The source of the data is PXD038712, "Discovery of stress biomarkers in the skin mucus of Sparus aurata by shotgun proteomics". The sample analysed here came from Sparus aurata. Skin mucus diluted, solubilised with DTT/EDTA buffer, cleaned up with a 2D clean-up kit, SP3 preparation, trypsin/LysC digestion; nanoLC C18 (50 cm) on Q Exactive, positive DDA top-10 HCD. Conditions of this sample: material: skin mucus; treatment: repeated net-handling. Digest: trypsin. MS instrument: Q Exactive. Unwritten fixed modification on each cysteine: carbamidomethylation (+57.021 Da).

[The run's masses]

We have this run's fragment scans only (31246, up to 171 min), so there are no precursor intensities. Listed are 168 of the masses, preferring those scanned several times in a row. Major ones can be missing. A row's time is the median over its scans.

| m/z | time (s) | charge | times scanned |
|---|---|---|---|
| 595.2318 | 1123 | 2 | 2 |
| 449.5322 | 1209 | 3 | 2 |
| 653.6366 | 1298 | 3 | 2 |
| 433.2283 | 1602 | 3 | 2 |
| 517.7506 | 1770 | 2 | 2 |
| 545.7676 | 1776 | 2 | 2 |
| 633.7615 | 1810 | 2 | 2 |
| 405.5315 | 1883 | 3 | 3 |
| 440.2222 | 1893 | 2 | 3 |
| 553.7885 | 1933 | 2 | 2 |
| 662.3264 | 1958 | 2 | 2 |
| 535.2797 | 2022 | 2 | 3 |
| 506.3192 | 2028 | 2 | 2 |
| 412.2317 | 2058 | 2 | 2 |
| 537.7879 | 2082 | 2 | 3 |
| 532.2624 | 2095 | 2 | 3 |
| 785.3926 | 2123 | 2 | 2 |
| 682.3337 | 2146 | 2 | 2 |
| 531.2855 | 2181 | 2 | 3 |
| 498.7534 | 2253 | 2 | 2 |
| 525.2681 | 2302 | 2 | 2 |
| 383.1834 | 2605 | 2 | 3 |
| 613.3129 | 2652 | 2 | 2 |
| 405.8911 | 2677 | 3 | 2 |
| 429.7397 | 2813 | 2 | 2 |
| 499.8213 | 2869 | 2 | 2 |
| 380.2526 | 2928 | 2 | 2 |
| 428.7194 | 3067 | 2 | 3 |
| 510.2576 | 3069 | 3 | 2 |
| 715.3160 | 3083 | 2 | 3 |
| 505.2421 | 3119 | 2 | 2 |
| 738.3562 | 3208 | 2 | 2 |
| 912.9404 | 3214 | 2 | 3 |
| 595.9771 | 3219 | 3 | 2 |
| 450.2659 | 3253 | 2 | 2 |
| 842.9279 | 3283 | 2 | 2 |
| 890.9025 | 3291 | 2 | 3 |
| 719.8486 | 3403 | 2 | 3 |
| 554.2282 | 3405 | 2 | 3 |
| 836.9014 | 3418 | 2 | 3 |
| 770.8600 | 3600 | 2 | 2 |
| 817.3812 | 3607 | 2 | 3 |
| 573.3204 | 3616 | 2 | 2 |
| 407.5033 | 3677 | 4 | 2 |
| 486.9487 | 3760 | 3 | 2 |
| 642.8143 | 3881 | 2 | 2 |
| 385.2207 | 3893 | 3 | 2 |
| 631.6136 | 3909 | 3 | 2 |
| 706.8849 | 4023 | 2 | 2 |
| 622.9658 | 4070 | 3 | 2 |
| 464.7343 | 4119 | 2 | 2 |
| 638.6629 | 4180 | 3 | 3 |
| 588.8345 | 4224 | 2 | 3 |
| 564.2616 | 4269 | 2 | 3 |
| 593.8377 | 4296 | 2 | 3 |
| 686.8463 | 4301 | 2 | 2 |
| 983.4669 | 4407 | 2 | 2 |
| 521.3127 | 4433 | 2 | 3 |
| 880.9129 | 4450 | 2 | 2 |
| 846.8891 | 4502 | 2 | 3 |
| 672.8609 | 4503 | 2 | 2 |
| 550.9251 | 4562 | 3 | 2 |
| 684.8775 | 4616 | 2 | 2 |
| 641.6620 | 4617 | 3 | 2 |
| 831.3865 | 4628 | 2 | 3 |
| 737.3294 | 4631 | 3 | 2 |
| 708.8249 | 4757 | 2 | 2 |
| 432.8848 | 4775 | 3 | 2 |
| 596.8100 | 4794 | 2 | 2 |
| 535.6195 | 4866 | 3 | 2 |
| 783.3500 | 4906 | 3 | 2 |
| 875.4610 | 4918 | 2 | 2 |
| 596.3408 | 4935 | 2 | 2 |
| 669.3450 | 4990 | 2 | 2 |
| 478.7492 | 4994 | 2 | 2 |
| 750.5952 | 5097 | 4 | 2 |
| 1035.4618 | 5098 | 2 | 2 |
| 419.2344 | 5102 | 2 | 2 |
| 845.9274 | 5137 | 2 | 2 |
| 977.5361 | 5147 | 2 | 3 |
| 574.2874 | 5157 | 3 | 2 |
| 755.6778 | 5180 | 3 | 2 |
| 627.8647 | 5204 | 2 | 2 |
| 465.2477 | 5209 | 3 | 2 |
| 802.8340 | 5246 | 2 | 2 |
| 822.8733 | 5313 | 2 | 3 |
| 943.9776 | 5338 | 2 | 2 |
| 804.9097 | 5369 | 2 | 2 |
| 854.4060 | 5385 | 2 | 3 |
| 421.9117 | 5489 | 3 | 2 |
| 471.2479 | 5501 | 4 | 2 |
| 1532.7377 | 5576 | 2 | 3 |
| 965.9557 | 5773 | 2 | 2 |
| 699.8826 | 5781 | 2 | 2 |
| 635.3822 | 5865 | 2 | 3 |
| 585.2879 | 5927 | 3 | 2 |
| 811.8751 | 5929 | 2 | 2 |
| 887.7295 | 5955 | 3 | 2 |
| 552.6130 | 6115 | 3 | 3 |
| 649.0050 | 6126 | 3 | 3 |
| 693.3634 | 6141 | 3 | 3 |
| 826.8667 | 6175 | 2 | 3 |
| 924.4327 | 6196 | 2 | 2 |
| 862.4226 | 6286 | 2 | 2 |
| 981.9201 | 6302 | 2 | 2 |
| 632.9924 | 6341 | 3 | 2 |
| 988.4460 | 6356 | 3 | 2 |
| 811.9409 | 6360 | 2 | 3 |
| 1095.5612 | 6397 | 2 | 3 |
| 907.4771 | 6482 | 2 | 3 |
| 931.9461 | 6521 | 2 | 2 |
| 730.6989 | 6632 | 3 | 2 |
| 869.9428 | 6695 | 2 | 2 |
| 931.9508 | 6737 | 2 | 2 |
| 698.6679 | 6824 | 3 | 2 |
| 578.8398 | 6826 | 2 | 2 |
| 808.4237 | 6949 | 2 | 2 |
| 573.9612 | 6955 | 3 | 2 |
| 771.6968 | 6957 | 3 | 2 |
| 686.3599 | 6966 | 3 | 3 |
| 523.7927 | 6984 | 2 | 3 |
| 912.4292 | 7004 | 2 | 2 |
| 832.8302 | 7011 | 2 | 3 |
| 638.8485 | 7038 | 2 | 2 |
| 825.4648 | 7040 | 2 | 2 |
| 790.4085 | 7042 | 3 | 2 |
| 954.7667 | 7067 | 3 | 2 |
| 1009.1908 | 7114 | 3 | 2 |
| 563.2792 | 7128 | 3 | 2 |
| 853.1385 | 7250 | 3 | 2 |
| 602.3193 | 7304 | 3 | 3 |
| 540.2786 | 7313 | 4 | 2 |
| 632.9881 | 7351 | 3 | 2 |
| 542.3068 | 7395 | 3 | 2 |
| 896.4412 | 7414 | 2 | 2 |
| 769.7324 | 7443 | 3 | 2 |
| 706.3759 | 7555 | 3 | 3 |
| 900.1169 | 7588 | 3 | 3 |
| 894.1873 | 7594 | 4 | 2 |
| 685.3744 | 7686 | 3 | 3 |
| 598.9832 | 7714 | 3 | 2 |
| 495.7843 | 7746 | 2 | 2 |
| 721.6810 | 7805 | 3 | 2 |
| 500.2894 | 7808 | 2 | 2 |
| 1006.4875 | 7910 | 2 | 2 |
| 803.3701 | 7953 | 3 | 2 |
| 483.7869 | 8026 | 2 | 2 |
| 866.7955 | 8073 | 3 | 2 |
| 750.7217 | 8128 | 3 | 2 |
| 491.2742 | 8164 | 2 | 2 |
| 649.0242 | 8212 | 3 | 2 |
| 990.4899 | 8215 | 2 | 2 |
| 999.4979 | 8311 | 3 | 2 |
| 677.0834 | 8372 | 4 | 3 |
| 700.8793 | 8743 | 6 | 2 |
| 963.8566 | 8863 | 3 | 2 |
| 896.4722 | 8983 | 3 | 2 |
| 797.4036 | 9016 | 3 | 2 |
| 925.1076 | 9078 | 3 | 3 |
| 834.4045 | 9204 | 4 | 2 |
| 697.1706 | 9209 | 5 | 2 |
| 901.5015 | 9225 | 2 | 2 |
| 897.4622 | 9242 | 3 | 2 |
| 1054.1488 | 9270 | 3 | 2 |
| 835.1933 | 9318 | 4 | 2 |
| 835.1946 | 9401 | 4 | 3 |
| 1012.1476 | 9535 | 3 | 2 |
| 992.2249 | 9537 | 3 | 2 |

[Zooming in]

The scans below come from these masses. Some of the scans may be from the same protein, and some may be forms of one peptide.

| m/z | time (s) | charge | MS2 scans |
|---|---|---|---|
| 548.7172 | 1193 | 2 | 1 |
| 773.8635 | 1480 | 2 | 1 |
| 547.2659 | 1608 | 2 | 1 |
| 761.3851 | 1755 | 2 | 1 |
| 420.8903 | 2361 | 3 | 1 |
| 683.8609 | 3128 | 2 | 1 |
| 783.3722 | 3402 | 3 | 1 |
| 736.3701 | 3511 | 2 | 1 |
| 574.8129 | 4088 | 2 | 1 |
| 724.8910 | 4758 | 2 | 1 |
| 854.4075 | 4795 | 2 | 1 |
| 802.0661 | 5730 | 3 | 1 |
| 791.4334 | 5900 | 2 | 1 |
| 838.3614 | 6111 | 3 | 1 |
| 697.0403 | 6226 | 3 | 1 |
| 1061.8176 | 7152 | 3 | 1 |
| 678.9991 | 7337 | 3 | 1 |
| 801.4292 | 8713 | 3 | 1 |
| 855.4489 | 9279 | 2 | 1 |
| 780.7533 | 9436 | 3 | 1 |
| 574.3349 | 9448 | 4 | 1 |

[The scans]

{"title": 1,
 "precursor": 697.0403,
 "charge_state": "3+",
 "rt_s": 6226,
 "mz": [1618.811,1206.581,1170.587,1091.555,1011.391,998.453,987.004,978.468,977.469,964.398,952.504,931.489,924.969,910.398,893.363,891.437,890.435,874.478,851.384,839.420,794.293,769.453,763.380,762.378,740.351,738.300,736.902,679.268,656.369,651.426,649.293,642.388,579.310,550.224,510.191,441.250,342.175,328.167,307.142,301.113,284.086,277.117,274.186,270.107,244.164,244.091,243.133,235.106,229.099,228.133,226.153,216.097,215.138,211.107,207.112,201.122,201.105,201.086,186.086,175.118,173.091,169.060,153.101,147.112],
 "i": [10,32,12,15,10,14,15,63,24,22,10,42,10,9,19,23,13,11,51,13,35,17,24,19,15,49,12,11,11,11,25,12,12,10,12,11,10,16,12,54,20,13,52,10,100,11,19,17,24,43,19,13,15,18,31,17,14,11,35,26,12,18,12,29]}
Likeliest peptide: VQNFQARPDDILIATYPK
Confidence: 90%
Source protein: Sulfotransferase (LOC115584909, A0A671VM62)
Peak labels: y2 at 244.164; b2 at 228.133; y16++ at 931.489; y1 at 147.112; y2-H2O at 226.153; b2-NH3 at 211.107; y17-NH3++ at 987.004; y5 at 579.310; y13++ at 736.902; b3 at 342.175
Apparently also in the isolation window: HENEIDLFEAVDENECK (3+, m/z 697.64): y2 at 307.142; b4 at 510.191; y4 at 550.224; y5 at 679.268; b6 at 738.300; y6 at 794.293; b7 at 851.384; y7 at 893.363; y8 at 964.398; b8 at 998.453

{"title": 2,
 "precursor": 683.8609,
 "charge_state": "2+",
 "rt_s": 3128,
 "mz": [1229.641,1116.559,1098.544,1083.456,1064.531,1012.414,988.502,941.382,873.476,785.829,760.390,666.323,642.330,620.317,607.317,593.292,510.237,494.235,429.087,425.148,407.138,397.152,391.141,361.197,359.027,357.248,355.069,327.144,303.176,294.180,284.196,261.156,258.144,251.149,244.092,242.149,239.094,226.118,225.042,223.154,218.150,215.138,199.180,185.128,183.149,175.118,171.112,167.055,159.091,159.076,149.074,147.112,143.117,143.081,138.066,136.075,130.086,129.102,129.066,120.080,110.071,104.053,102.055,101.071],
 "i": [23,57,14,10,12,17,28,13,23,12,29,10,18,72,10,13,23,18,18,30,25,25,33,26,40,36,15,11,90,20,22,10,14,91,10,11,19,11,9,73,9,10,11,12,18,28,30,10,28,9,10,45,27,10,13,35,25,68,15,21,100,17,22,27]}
Likeliest peptide: HLQDIGTLADQR
Confidence: 90%
Source protein: Importin 7 (IPO7, A0A671WA35)
Peak labels: imm H at 110.071; b2 at 251.149; y2 at 303.176; a2 at 223.154; y10 at 1116.559; y7 at 760.390; y9 at 988.502; y1 at 175.118; imm Q at 101.071; b3-H2O at 361.197; y8 at 873.476; y11 at 1229.641; b4 at 494.235; y10-H2O at 1098.544; b10 at 1064.531; b5 at 607.317

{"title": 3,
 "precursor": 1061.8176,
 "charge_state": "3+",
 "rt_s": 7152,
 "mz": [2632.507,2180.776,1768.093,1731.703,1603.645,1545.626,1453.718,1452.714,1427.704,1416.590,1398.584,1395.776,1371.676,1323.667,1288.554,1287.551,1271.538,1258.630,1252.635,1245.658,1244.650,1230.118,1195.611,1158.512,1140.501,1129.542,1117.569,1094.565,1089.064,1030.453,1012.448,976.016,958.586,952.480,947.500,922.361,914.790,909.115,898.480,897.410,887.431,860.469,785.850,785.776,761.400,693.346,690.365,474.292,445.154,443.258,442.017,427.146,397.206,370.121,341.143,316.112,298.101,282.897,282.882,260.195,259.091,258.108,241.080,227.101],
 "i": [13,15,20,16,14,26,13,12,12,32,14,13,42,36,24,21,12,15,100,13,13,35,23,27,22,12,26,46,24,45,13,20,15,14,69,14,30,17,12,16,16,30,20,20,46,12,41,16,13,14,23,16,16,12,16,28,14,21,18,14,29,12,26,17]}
Likeliest peptide: ELTDRNWDQEEEGEEAGTFSVASEDVLK
Confidence: 99%
Source protein: Nuclear pore complex protein Nup50 (NUP50, A0A671WIP0)
Peak labels: y12 at 1252.635; y9 at 947.500; y7 at 761.400; y10 at 1094.565; b8 at 1030.453; y6 at 690.365; y13 at 1323.667; b11 at 1416.590; y8 at 860.469; EE internal at 259.091; EEG internal at 316.112; b9 at 1158.512; b12 at 1545.626; EE-H2O internal at 241.080; b10 13C at 1288.554; y11 at 1195.611; b9-H2O at 1140.501; b10 at 1287.551; b7-H2O at 897.410; b14 at 1731.703; y4 at 474.292; y2 at 260.195; b15-NH3++ at 922.361; EEG-H2O internal at 298.101; b11-H2O at 1398.584; y14 13C at 1453.718; EEEG internal at 445.154; b8-H2O at 1012.448; QE internal at 258.108; y14 at 1452.714

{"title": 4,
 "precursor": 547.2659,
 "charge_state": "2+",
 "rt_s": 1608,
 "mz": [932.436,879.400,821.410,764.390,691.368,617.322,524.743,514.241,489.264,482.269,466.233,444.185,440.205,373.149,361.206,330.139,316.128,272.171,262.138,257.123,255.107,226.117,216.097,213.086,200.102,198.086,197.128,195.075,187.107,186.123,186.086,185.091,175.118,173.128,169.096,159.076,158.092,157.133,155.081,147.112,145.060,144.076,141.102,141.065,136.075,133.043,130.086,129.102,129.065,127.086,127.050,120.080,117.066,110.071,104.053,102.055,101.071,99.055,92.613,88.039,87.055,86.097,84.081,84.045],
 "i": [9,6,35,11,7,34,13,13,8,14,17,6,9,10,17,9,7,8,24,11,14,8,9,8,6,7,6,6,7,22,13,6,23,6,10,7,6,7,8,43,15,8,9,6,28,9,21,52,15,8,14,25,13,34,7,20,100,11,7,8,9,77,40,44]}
Likeliest peptide: GSQGFGAQVDK
Confidence: 99%
Source protein: Glutamate decarboxylase 3 (gad3, A0A671VKH2)
Peak labels: imm Q at 101.071; y1-H2O at 129.102; imm Q-NH3 at 84.045; y1 at 147.112; imm K-NH3 at 84.081; y8 at 821.410; y6 at 617.322; imm F at 120.080; y2 at 262.138; y1-NH3 at 130.086; y3 at 361.206; y9-H2O++ at 466.233; b2 at 145.060; b2-H2O at 127.050; b3-H2O at 255.107; a2 at 117.066; y7 at 764.390; GAQ internal at 257.123; y9-NH3 at 932.436; b4 at 330.139; imm D at 88.039; y4 at 489.264

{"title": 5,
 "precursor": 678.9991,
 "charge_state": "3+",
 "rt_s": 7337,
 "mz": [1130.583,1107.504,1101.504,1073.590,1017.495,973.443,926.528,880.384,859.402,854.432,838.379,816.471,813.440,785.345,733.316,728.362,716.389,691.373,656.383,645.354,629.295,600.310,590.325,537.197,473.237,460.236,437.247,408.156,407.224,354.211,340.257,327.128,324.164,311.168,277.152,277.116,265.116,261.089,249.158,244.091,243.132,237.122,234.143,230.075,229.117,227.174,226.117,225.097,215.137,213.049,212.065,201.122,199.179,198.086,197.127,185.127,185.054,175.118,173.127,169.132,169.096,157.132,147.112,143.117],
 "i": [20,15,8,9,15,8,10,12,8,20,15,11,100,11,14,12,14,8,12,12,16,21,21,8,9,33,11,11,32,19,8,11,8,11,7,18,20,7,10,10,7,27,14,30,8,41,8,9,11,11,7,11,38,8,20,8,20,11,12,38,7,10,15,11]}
Likeliest peptide: DNPVFEMEFLPAGKPESK
Confidence: 99%
Source protein: Trafficking protein particle complex subunit 2 (trappc2, A0A671WDZ9)
Peak labels: y8 at 813.440; y4 at 460.236; y8++ at 407.224; b2 at 230.075; PAGK internal at 354.211; y1 at 147.112; PVFEME internal at 733.316; y2 at 234.143; y7 at 716.389; y6 at 645.354; b2-NH3 at 213.049; FEM internal at 408.156; NPV internal at 311.168; b3 at 327.128; y9 at 926.528; y10 at 1073.590; PVFE internal at 473.237; FEME internal at 537.197; PAG internal at 226.117; b2-H2O at 212.065

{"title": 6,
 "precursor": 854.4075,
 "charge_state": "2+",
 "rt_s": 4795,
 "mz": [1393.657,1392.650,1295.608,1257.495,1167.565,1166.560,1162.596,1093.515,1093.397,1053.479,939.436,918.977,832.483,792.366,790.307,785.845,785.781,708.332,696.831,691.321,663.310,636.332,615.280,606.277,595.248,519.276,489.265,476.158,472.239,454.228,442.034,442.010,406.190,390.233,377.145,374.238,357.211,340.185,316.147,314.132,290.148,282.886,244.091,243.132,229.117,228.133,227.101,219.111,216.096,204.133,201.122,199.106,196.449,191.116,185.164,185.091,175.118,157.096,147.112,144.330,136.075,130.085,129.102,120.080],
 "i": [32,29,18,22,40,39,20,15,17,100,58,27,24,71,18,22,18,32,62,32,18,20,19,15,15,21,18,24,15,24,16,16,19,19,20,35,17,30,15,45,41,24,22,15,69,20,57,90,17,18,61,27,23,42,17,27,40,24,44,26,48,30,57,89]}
Likeliest peptide: VESPELNFTGDEGSVK
Confidence: 99%
Source protein: non-specific protein-tyrosine kinase (PTK2B, A0A671V7Z7)
Peak labels: y10 at 1053.479; imm F at 120.080; y8 at 792.366; b2 at 229.117; y13++ at 696.831; a2 at 201.122; y9 at 939.436; y1-H2O at 129.102; ESP internal at 314.132; y1 at 147.112; y11 13C at 1167.565; y11 at 1166.560; y7 at 691.321; y13 13C at 1393.657; y1-NH3 at 130.085; PEL internal at 340.185; y13 at 1392.650; PELN internal at 454.228; y5 at 519.276; y4 at 390.233; y12 at 1295.608; b3 at 316.147

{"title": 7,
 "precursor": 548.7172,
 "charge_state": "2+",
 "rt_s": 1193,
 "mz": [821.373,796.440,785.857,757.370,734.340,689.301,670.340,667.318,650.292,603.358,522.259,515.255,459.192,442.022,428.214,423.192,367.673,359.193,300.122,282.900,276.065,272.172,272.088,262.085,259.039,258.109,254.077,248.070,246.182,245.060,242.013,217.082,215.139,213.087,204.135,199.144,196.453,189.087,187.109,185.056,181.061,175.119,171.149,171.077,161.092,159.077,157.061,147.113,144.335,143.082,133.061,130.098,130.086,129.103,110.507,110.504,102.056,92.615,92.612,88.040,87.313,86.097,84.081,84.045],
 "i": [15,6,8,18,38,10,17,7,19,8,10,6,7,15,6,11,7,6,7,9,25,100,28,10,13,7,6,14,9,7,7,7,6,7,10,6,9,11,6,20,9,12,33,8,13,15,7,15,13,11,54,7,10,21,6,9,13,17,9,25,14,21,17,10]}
Likeliest peptide: DCSPDVM[Oxidation]EK
Confidence: 99%
Source protein: non-specific protein-tyrosine kinase (PTK2B, A0A671V7Z7)
Peak labels: y6 at 734.340; a1 at 88.040; b2 at 276.065; y1-H2O at 129.103; y7-CH4SO at 757.370; imm K-NH3 at 84.081; y6-CH4SO at 670.340; y7 at 821.373; y1 at 147.113; a2 at 248.070; imm E at 102.056; y3 at 423.192; y4 at 522.259; imm E-H2O at 84.045; y1-NH3 at 130.086; y6++ at 367.673; y3-CH4SO at 359.193

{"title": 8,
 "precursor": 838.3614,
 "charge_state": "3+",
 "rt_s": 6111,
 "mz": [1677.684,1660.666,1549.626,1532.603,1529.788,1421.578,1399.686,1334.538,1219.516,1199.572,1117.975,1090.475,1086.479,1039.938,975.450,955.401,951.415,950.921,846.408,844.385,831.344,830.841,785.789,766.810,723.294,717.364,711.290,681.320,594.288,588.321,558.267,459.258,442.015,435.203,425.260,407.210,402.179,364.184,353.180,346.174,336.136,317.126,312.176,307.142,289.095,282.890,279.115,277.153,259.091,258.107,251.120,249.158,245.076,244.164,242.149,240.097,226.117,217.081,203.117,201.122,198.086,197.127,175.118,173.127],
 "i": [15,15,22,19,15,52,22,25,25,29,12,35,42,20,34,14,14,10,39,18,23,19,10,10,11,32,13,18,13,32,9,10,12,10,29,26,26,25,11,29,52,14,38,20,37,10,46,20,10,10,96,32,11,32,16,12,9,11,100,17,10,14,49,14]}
Likeliest peptide: FMGVCQLQQSDEDEEEYLHR
Confidence: 99%
Source protein: DNA polymerase (POLB, A0A671YLY0)
Peak labels: a2 at 251.120; y11 at 1421.578; b3 at 336.136; y1 at 175.118; b2 at 279.115; y6 at 846.408; y2 at 312.176; CQ internal at 289.095; y8 at 1090.475; y7 at 975.450; YL-CO internal at 249.158; y5 at 717.364; y4 at 588.321; y3 at 425.260; a4 at 407.210; CQL internal at 402.179; y10 at 1334.538; y9 at 1219.516; y13-NH3++ 13C at 831.344; y12 at 1549.626; y16++ at 1039.938; YL internal at 277.153; y13-NH3++ at 830.841; y12-NH3 at 1532.603; QL internal at 242.149; y13-NH3 at 1660.666; y13 at 1677.684; y15-NH3++ at 951.415; GVC internal at 317.126; y11++ at 711.290; y18++ at 1117.975; DE-CO internal at 217.081; b6 at 723.294; DE internal at 245.076; y15-H2O++ at 950.921; y12-NH3++ at 766.810; b4 at 435.203; EE internal at 259.091

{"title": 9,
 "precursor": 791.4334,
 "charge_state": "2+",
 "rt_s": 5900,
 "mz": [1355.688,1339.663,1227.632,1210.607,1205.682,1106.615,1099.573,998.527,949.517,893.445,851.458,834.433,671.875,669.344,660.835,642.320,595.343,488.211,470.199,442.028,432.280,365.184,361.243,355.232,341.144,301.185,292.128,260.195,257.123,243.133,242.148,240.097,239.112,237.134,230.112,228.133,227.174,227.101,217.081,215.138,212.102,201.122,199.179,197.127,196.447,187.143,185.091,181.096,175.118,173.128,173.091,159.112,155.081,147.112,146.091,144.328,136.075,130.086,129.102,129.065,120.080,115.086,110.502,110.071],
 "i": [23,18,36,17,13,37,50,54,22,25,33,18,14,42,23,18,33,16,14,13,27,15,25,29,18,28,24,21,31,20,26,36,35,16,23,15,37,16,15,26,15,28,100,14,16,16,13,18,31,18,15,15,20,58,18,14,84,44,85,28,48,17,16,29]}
Likeliest peptide: LIQQTFQQYATLK
Confidence: 99%
Source protein: non-specific protein-tyrosine kinase (PTK2B, A0A671V7Z7)
Peak labels: a2 at 199.179; y1-H2O at 129.102; imm Y at 136.075; y1 at 147.112; y8 at 998.527; y9 at 1099.573; imm F at 120.080; y1-NH3 at 130.086; y11-H2O++ at 669.344; b2 at 227.174; y10 at 1227.632; y5 at 595.343; y7 at 851.458; QQ internal at 257.123; b3 at 355.232; y4 at 432.280; TL internal at 215.138; IQ internal at 242.148; y3 at 361.243; QY internal at 292.128; y11 at 1355.688; QT internal at 230.112; y2 at 260.195; AT-H2O internal at 155.081; y7-NH3 at 834.433; y10-NH3 at 1210.607; TL-CO internal at 187.143; AT internal at 173.091; QT-H2O internal at 212.102; TL-H2O internal at 197.127

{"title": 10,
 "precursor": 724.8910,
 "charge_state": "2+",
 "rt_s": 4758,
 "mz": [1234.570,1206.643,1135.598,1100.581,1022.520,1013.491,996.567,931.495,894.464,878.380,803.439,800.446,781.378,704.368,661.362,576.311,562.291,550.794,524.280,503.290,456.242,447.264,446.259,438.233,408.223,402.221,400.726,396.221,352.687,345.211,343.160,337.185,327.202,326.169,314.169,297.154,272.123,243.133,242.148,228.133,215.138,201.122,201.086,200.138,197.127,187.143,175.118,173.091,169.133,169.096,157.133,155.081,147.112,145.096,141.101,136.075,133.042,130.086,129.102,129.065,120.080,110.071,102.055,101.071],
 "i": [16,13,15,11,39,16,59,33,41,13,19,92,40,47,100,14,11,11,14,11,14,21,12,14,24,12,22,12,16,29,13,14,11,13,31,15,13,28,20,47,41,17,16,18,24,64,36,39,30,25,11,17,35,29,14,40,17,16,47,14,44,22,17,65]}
Likeliest peptide: ELALQIYDEARK
Confidence: 99%
Source protein: RNA helicase (LOC115587515, A0A671TVN7)
Peak labels: imm Q at 101.071; y1-H2O at 129.102; a2 at 215.138; y7 at 894.464; y6 at 781.378; imm Y at 136.075; y8 at 1022.520; y1 at 147.112; b3 at 314.169; b2 at 243.133; a1 at 102.055; y1-NH3 at 130.086; y9 at 1135.598; y10 at 1206.643; y4 at 503.290

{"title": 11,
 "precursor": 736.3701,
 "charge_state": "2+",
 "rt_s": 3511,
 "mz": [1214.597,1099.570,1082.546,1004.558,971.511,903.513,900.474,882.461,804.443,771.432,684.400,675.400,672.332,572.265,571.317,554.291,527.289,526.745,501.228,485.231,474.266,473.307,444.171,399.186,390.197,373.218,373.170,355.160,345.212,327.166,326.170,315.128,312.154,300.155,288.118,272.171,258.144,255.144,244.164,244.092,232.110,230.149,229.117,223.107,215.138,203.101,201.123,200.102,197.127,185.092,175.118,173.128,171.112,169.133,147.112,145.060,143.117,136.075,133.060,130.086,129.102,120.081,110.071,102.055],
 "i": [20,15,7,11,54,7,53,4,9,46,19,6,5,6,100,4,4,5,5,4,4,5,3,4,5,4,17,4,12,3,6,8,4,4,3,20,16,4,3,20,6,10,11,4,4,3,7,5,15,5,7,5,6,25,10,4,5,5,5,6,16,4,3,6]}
Likeliest peptide: SGIDQAESLPTTPR
Confidence: 99%
Source protein: Sulfotransferase (LOC115584909, A0A671VM62)
Peak labels: y5 at 571.317; y9 at 971.511; y8 at 900.474; y7 at 771.432; DQ internal at 244.092; y2 at 272.171; y11 at 1214.597; y6 at 684.400; b4 at 373.170; b3 at 258.144; y10 at 1099.570; ID internal at 229.117; a3 at 230.149; DQA internal at 315.128; SL internal at 201.123; y1 at 175.118; y10-NH3 at 1082.546; imm E at 102.055; b6 at 572.265; GI internal at 171.112; GI-CO internal at 143.117; QA internal at 200.102; b5 at 501.228; TT-H2O internal at 185.092; SL-CO internal at 173.128; b2 at 145.060; y3 at 373.218; b4-H2O at 355.160; PTT internal at 300.155; y5-NH3 at 554.291; y8-H2O at 882.461; y2-NH3 at 255.144; y4 at 474.266; DQAE internal at 444.171; TT internal at 203.101; AES internal at 288.118

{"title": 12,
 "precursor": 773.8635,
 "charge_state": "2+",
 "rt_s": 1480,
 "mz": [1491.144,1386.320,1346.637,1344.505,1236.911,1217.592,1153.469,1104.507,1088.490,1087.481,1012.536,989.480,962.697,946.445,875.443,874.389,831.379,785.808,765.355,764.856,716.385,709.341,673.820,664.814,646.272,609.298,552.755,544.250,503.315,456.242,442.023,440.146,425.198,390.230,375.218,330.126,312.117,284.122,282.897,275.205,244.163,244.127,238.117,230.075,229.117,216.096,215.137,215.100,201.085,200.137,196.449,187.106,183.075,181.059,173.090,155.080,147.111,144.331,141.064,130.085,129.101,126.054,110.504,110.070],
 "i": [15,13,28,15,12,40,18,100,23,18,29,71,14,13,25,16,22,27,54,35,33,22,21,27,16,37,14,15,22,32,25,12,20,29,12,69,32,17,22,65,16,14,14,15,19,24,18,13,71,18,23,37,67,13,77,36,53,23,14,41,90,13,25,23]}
Likeliest peptide: EAELDNNEELDKK
Confidence: 99%
Source protein: Lissencephaly-1 homolog (pafah1b1, A0A671X6F5)
Peak labels: y9 at 1104.507; y1-H2O at 129.101; a2 at 173.090; b2 at 201.085; y8 at 989.480; b3 at 330.126; b2-H2O at 183.075; y2 at 275.205; p-H2O++ 13C at 765.355; y1 at 147.111; y1-NH3 at 130.085; y10 at 1217.592; y10++ at 609.298; p-H2O++ at 764.856; b3-H2O at 312.117; y3 at 390.230; y11 at 1346.637; y11-H2O++ at 664.814; y7 at 875.443; y9-NH3 13C at 1088.490; y4 at 503.315; y12++ at 709.341; y11++ at 673.820; b4-H2O at 425.198; LD internal at 229.117; y9-NH3 at 1087.481; y9-NH3++ at 544.250; DN internal at 230.075; DK internal at 244.127; y9++ at 552.755

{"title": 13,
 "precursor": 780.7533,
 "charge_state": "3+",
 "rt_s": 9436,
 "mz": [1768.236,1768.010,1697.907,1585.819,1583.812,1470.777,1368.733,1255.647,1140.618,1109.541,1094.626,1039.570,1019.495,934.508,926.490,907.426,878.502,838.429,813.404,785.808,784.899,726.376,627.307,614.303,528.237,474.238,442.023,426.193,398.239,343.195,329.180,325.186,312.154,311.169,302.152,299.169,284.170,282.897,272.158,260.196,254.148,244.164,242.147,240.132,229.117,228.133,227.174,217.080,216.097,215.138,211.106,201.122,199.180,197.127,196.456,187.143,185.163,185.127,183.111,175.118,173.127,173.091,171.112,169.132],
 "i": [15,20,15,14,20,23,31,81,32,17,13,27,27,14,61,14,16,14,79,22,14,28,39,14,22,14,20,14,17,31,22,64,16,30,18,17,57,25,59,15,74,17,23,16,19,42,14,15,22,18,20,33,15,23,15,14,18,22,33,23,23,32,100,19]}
Likeliest peptide: AVTAMGILNTIDTLLSVVEDHK
Confidence: 99%
Source protein: Importin 7 (IPO7, A0A671WA35)
Peak labels: b2 at 171.112; y11 at 1255.647; y7 at 813.404; b3-H2O at 254.148; b4-H2O at 325.186; y8 at 926.490; b3 at 272.158; y2 at 284.170; LN internal at 228.133; y5 at 627.307; VT internal at 201.122; VT-H2O internal at 183.111; y10 at 1140.618; TA internal at 173.091; y12 at 1368.733; b4 at 343.195; LNT-H2O internal at 311.169; y6 at 726.376; y9 at 1039.570; VT-CO internal at 173.127; TI-H2O internal at 197.127; LNT internal at 329.180; y4 at 528.237; NT internal at 216.097; y14 at 1583.812; ID internal at 229.117; TI internal at 215.138; MGI internal at 302.152; a3 at 244.164; GILN internal at 398.239; IL-CO internal at 199.180; DT internal at 217.080; TI-CO internal at 187.143; b5 at 474.238; IL internal at 227.174

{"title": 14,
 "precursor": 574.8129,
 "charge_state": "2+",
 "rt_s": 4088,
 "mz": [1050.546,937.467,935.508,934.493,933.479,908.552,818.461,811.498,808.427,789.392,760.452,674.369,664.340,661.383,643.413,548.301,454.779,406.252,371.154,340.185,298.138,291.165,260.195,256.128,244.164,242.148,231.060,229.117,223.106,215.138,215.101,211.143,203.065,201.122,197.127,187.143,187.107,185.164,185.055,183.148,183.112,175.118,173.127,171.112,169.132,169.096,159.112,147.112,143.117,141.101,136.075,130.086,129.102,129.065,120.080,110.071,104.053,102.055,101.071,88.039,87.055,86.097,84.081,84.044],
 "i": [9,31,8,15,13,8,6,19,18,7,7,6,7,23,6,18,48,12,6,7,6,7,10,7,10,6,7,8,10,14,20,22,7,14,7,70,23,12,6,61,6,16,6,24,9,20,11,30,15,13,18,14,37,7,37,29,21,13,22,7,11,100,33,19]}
Likeliest peptide: VDSSVLGSLGSK
Confidence: 99%
Source protein: Nuclear pore complex protein Nup50 (NUP50, A0A671WIP0)
Peak labels: imm L/I at 86.097; y1-H2O at 129.102; imm K-NH3 at 84.081; y1 at 147.112; a2 at 187.107; y7 at 661.383; b2 at 215.101; y6 at 548.301; y1-NH3 at 130.086; imm D at 88.039; y3 at 291.165; y8 at 760.452; b4-H2O at 371.154

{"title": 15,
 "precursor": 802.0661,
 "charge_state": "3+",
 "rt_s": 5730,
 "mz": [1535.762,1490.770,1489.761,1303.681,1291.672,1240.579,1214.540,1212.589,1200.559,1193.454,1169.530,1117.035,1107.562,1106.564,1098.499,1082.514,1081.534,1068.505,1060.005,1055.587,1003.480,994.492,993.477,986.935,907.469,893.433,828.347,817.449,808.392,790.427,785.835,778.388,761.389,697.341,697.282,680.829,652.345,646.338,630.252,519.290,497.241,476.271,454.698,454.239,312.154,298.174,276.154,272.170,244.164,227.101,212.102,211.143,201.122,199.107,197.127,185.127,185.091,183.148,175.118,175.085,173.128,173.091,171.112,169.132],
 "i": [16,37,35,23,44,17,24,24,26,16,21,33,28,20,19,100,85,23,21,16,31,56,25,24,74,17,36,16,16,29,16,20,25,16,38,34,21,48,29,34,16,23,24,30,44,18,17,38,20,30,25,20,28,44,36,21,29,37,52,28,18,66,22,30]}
Likeliest peptide: TALPVDCSAPTPLSSPLNGVHDR
Confidence: 90%
Source protein: Beta-galactosidase (GLB1, A0A671UKD2)
Peak labels: y10 at 1081.534; y8 at 907.469; b2 at 173.091; y9 at 994.492; y1 at 175.118; y12++ at 646.338; PVD internal at 312.154; y12 at 1291.672; y14 13C at 1490.770; y14 at 1489.761; y8++ at 454.239; PVDCSA internal at 630.252; y20++ at 1060.005; PLS internal at 298.174; y6 at 697.341

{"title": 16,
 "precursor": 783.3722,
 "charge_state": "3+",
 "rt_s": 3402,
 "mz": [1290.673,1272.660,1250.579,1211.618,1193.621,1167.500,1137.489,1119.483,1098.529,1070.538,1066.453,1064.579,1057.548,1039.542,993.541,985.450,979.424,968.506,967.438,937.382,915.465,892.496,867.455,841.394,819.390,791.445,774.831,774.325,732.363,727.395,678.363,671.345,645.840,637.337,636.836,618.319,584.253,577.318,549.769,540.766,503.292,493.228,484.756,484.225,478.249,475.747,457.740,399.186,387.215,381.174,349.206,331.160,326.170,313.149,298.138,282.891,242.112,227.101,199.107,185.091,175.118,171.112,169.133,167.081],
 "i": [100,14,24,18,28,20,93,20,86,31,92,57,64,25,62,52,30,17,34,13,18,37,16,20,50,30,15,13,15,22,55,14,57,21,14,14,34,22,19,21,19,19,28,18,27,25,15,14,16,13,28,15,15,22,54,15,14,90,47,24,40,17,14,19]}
Likeliest peptide: MVRPNQDGSLIASCSNDQTVR
Confidence: 99%
Source protein: a variant or close relative of Lissencephaly-1 homolog (pafah1b1, A0A671X6F5)
Peak labels: y10 at 1137.489; y9 at 1066.453; b10 at 1098.529; b9 at 985.450; y7 at 819.390; y1 at 175.118; b9-H2O at 967.438; a10 at 1070.538; y8 at 979.424; y11 at 1250.579; b10-H2O++ at 540.766; b7 at 841.394; y10-H2O at 1119.483; y4 at 503.292; b9++ at 493.228; b10++ at 549.769; b11 at 1211.618; b9-H2O++ at 484.225; b3 at 387.215; y6 at 732.363; y5 at 618.319

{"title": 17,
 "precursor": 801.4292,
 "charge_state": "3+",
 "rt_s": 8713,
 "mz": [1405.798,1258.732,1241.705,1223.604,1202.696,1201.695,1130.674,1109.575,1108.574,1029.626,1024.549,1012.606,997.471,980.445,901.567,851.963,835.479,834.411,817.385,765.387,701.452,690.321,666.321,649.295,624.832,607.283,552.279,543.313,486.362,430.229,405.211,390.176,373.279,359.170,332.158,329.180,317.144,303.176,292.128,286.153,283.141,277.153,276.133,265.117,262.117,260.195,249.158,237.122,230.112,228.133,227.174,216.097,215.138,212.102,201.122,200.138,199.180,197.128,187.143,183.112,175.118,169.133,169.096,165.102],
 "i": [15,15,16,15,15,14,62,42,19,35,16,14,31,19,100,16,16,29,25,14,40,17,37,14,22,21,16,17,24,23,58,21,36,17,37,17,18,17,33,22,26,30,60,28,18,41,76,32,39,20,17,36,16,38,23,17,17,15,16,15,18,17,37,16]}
Likeliest peptide: LYQFNPAYFQTQVTSQILLK
Confidence: 99%
Source protein: Eukaryotic translation initiation factor 3 subunit K (EIF3K, A0A671WES7)
Peak labels: y8 at 901.567; a2 at 249.158; y10 at 1130.674; QF internal at 276.133; b3 at 405.211; y2 at 260.195; y6 at 701.452; QT internal at 230.112; NP internal at 212.102; b5 at 666.321; PA internal at 169.096; PAY internal at 332.158; SQ internal at 216.097; y3 at 373.279; y9 at 1029.626; YQ internal at 292.128; b8 at 997.471; b2 at 277.153; b7 at 834.411; NPA internal at 283.141; b7-NH3 at 817.385; y4 at 486.362; VT internal at 201.122; TQVT internal at 430.229; QFN internal at 390.176; PAYFQ internal at 607.283; QV internal at 228.133; b8-NH3 at 980.445; TSQ internal at 317.144; FN internal at 262.117; FNP internal at 359.170; IL-CO internal at 199.180; TQV internal at 329.180; IL internal at 227.174; QV-CO internal at 200.138; y11-NH3 at 1241.705; b4 at 552.279; y3++ at 187.143; y12 at 1405.798; y11 at 1258.732; VT-H2O internal at 183.112; b5-NH3 at 649.295; y9-NH3 at 1012.606

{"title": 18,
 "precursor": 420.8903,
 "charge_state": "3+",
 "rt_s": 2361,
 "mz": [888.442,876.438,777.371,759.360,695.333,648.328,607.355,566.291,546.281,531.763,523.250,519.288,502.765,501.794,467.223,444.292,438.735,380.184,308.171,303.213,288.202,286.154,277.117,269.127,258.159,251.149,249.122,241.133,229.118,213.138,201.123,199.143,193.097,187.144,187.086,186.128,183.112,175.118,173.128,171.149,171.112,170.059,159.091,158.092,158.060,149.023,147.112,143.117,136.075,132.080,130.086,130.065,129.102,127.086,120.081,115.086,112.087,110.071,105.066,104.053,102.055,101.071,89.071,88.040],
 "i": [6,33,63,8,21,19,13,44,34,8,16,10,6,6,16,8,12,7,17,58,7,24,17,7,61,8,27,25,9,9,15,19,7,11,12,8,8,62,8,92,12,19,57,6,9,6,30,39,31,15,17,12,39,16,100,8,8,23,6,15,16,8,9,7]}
Likeliest peptide: VVWVEETDKR
Confidence: 99%
Source protein: RNA helicase (LOC115587515, A0A671TVN7)
Peak labels: a2 at 171.149; y6 at 777.371; y1 at 175.118; y2 at 303.213; imm W at 159.091; y7 at 876.438; y5 at 648.328; b2 at 199.143; imm E at 102.055; y8-NH3++ at 523.250; y4 at 519.288; y6-H2O at 759.360; y8++ at 531.763; imm R-NH3 at 112.087; imm D at 88.040; y6-H2O++ at 380.184; y1-NH3 at 158.092

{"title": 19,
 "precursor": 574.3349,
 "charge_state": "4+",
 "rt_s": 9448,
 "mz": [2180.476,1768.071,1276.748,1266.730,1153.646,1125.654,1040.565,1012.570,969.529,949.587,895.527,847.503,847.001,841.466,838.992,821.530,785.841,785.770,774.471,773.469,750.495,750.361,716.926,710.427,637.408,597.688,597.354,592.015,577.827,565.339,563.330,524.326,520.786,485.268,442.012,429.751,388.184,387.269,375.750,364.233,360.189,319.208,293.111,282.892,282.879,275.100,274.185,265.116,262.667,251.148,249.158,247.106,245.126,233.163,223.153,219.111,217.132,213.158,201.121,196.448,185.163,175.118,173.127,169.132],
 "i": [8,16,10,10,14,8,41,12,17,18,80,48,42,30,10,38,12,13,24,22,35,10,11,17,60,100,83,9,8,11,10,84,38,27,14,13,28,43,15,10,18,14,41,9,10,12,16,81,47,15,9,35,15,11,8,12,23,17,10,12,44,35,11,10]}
Likeliest peptide: EYIVPFIRPVMQALLHIVR
Confidence: 99%
Source protein: Importin 7 (IPO7, A0A671WA35)
Peak labels: y15+++ 13C at 597.688; y4 at 524.326; y15+++ at 597.354; a2 at 265.116; y15++ at 895.527; y5 at 637.408; y14++ 13C at 847.503; y4++ at 262.667; IV-CO internal at 185.163; y3 at 387.269; y14++ at 847.001; b2 at 293.111; y7 at 821.530; y1 at 175.118; y6 at 750.495; b3-H2O at 388.184; PF-CO internal at 217.132; y13++ at 773.469; y8 at 949.587; PFIRPV internal at 710.427; IV internal at 213.158; y2 at 274.185; LH internal at 251.148; PF internal at 245.126; y6++ at 375.750; y5++ at 319.208; b2-H2O at 275.100; y12++ at 716.926; LLH internal at 364.233; y11 at 1276.748; LH-CO internal at 223.153

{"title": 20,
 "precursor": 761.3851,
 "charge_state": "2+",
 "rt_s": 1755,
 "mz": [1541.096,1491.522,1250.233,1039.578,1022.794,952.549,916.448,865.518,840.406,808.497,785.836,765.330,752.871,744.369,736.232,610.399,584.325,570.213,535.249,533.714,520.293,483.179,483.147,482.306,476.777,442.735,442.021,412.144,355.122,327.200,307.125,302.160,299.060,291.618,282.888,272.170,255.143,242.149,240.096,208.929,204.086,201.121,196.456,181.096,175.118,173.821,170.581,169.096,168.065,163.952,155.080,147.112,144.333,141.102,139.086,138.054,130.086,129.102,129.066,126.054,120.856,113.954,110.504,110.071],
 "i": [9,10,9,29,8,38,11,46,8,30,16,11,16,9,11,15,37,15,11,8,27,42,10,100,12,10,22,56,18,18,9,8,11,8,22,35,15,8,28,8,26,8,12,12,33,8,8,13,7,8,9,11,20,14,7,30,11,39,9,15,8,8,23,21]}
Likeliest peptide: [Gln->pyro-Glu]-QQDGASSGPTKPLPR
Confidence: 99%
Source protein: Sarcosine dehydrogenase, mitochondrial (SARDH, A0A671X3W7)
Peak labels: y4 at 482.306; b4 at 412.144; y8 at 865.518; b5 at 483.179; y9 at 952.549; y12++ at 584.325; y2 at 272.170; y1 at 175.118; y7 at 808.497; y10 at 1039.578; b2 at 240.096; y10++ at 520.293; b3 at 355.122; PTK internal at 327.200; p-NH3++ at 752.871; b6 at 570.213; y5 at 610.399; y2-NH3 at 255.143; y9++ at 476.777; GA internal at 129.066; GP internal at 155.080

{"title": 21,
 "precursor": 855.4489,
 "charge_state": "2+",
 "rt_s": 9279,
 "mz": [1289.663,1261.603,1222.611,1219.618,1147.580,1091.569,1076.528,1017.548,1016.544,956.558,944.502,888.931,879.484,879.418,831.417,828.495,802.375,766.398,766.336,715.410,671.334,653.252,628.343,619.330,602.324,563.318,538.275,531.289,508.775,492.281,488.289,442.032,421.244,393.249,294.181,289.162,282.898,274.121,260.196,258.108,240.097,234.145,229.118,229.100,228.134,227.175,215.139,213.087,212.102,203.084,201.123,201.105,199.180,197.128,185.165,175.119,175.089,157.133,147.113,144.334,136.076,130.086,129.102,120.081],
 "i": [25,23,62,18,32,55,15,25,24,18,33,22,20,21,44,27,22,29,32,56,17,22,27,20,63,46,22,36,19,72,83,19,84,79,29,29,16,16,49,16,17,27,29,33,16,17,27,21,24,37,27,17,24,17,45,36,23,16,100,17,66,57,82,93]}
Likeliest peptide: [Gln->pyro-Glu]-QPLVAAMHIFMPMLK
Confidence: 99%
Source protein: Importin 7 (IPO7, A0A671WA35)
Peak labels: y1 at 147.113; imm F at 120.081; b4 at 421.244; y4 at 488.289; y1-H2O at 129.102; a4 at 393.249; b5 at 492.281; b11 at 1222.611; y1-NH3 at 130.086; b10 at 1091.569; y2 at 260.196; b6 at 563.318; b8 at 831.417; AM internal at 203.084; b9 at 944.502; MP internal at 229.100; y9 at 1147.580; y6 at 766.398; a3 at 294.181; y11 at 1289.663; y8 13C at 1017.548; y8 at 1016.544; AM-CO internal at 175.089; y5 at 619.330; y7 at 879.484; y8++ at 508.775; MP-CO internal at 201.105; AAM internal at 274.121

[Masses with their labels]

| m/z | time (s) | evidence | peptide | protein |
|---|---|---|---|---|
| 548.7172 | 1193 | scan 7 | DCSPDVM[Oxidation]EK | PTK2B |
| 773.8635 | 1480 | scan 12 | EAELDNNEELDKK | pafah1b1 |
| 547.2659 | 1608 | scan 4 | GSQGFGAQVDK | gad3 |
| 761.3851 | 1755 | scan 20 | [Gln->pyro-Glu]-QQDGASSGPTKPLPR | SARDH |
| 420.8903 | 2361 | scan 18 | VVWVEETDKR | RNA helicase (A0A671TVN7) |
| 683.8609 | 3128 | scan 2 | HLQDIGTLADQR | IPO7 |
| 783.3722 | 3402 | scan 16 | MVRPNQDGSLIASCSNDQTVR | a variant or close relative of pafah1b1 |
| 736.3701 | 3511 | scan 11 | SGIDQAESLPTTPR | Sulfotransferase (A0A671VM62) |
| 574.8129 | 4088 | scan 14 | VDSSVLGSLGSK | NUP50 |
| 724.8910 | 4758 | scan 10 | ELALQIYDEARK | RNA helicase (A0A671TVN7) |
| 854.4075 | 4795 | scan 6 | VESPELNFTGDEGSVK | PTK2B |
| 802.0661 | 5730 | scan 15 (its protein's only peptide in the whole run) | TALPVDCSAPTPLSSPLNGVHDR | GLB1 (rests on one peptide) |
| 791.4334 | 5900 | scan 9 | LIQQTFQQYATLK | PTK2B |
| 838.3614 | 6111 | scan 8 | FMGVCQLQQSDEDEEEYLHR | POLB |
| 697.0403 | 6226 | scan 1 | VQNFQARPDDILIATYPK | Sulfotransferase (A0A671VM62) |
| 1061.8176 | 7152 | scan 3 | ELTDRNWDQEEEGEEAGTFSVASEDVLK | NUP50 |
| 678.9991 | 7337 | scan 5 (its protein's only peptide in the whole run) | DNPVFEMEFLPAGKPESK | trappc2 (rests on one peptide) |
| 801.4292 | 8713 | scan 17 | LYQFNPAYFQTQVTSQILLK | EIF3K |
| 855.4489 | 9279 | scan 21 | [Gln->pyro-Glu]-QPLVAAMHIFMPMLK | IPO7 |
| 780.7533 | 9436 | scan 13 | AVTAMGILNTIDTLLSVVEDHK | IPO7 |
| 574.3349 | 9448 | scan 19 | EYIVPFIRPVMQALLHIVR | IPO7 |

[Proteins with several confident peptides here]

- Scans 1 and 11: 2 peptides of Sulfotransferase (LOC115584909, A0A671VM62). These scans cover residues 43-60 and 104-117 of its 308 residues.
- Scans 2, 13, 19 and 21: 4 peptides of Importin 7 (IPO7, A0A671WA35). These scans cover residues 168-182, 533-551, 605-626 and 992-1003 of its 1051 residues.
- Scans 3 and 14: 2 peptides of Nuclear pore complex protein Nup50 (NUP50, A0A671WIP0). These scans cover residues 64-91 and 333-344 of its 520 residues.
- Scans 6, 7 and 9: 3 peptides of non-specific protein-tyrosine kinase (PTK2B, A0A671V7Z7). These scans cover residues 22-37, 227-239 and 450-458 of its 991 residues.
- Scans 10 and 18: 2 peptides of RNA helicase (LOC115587515, A0A671TVN7). These scans cover residues 340-351 and 482-491 of its 738 residues.
- Scans 12 and 16: 2 peptides of Lissencephaly-1 homolog (pafah1b1, A0A671X6F5) or of its close relatives.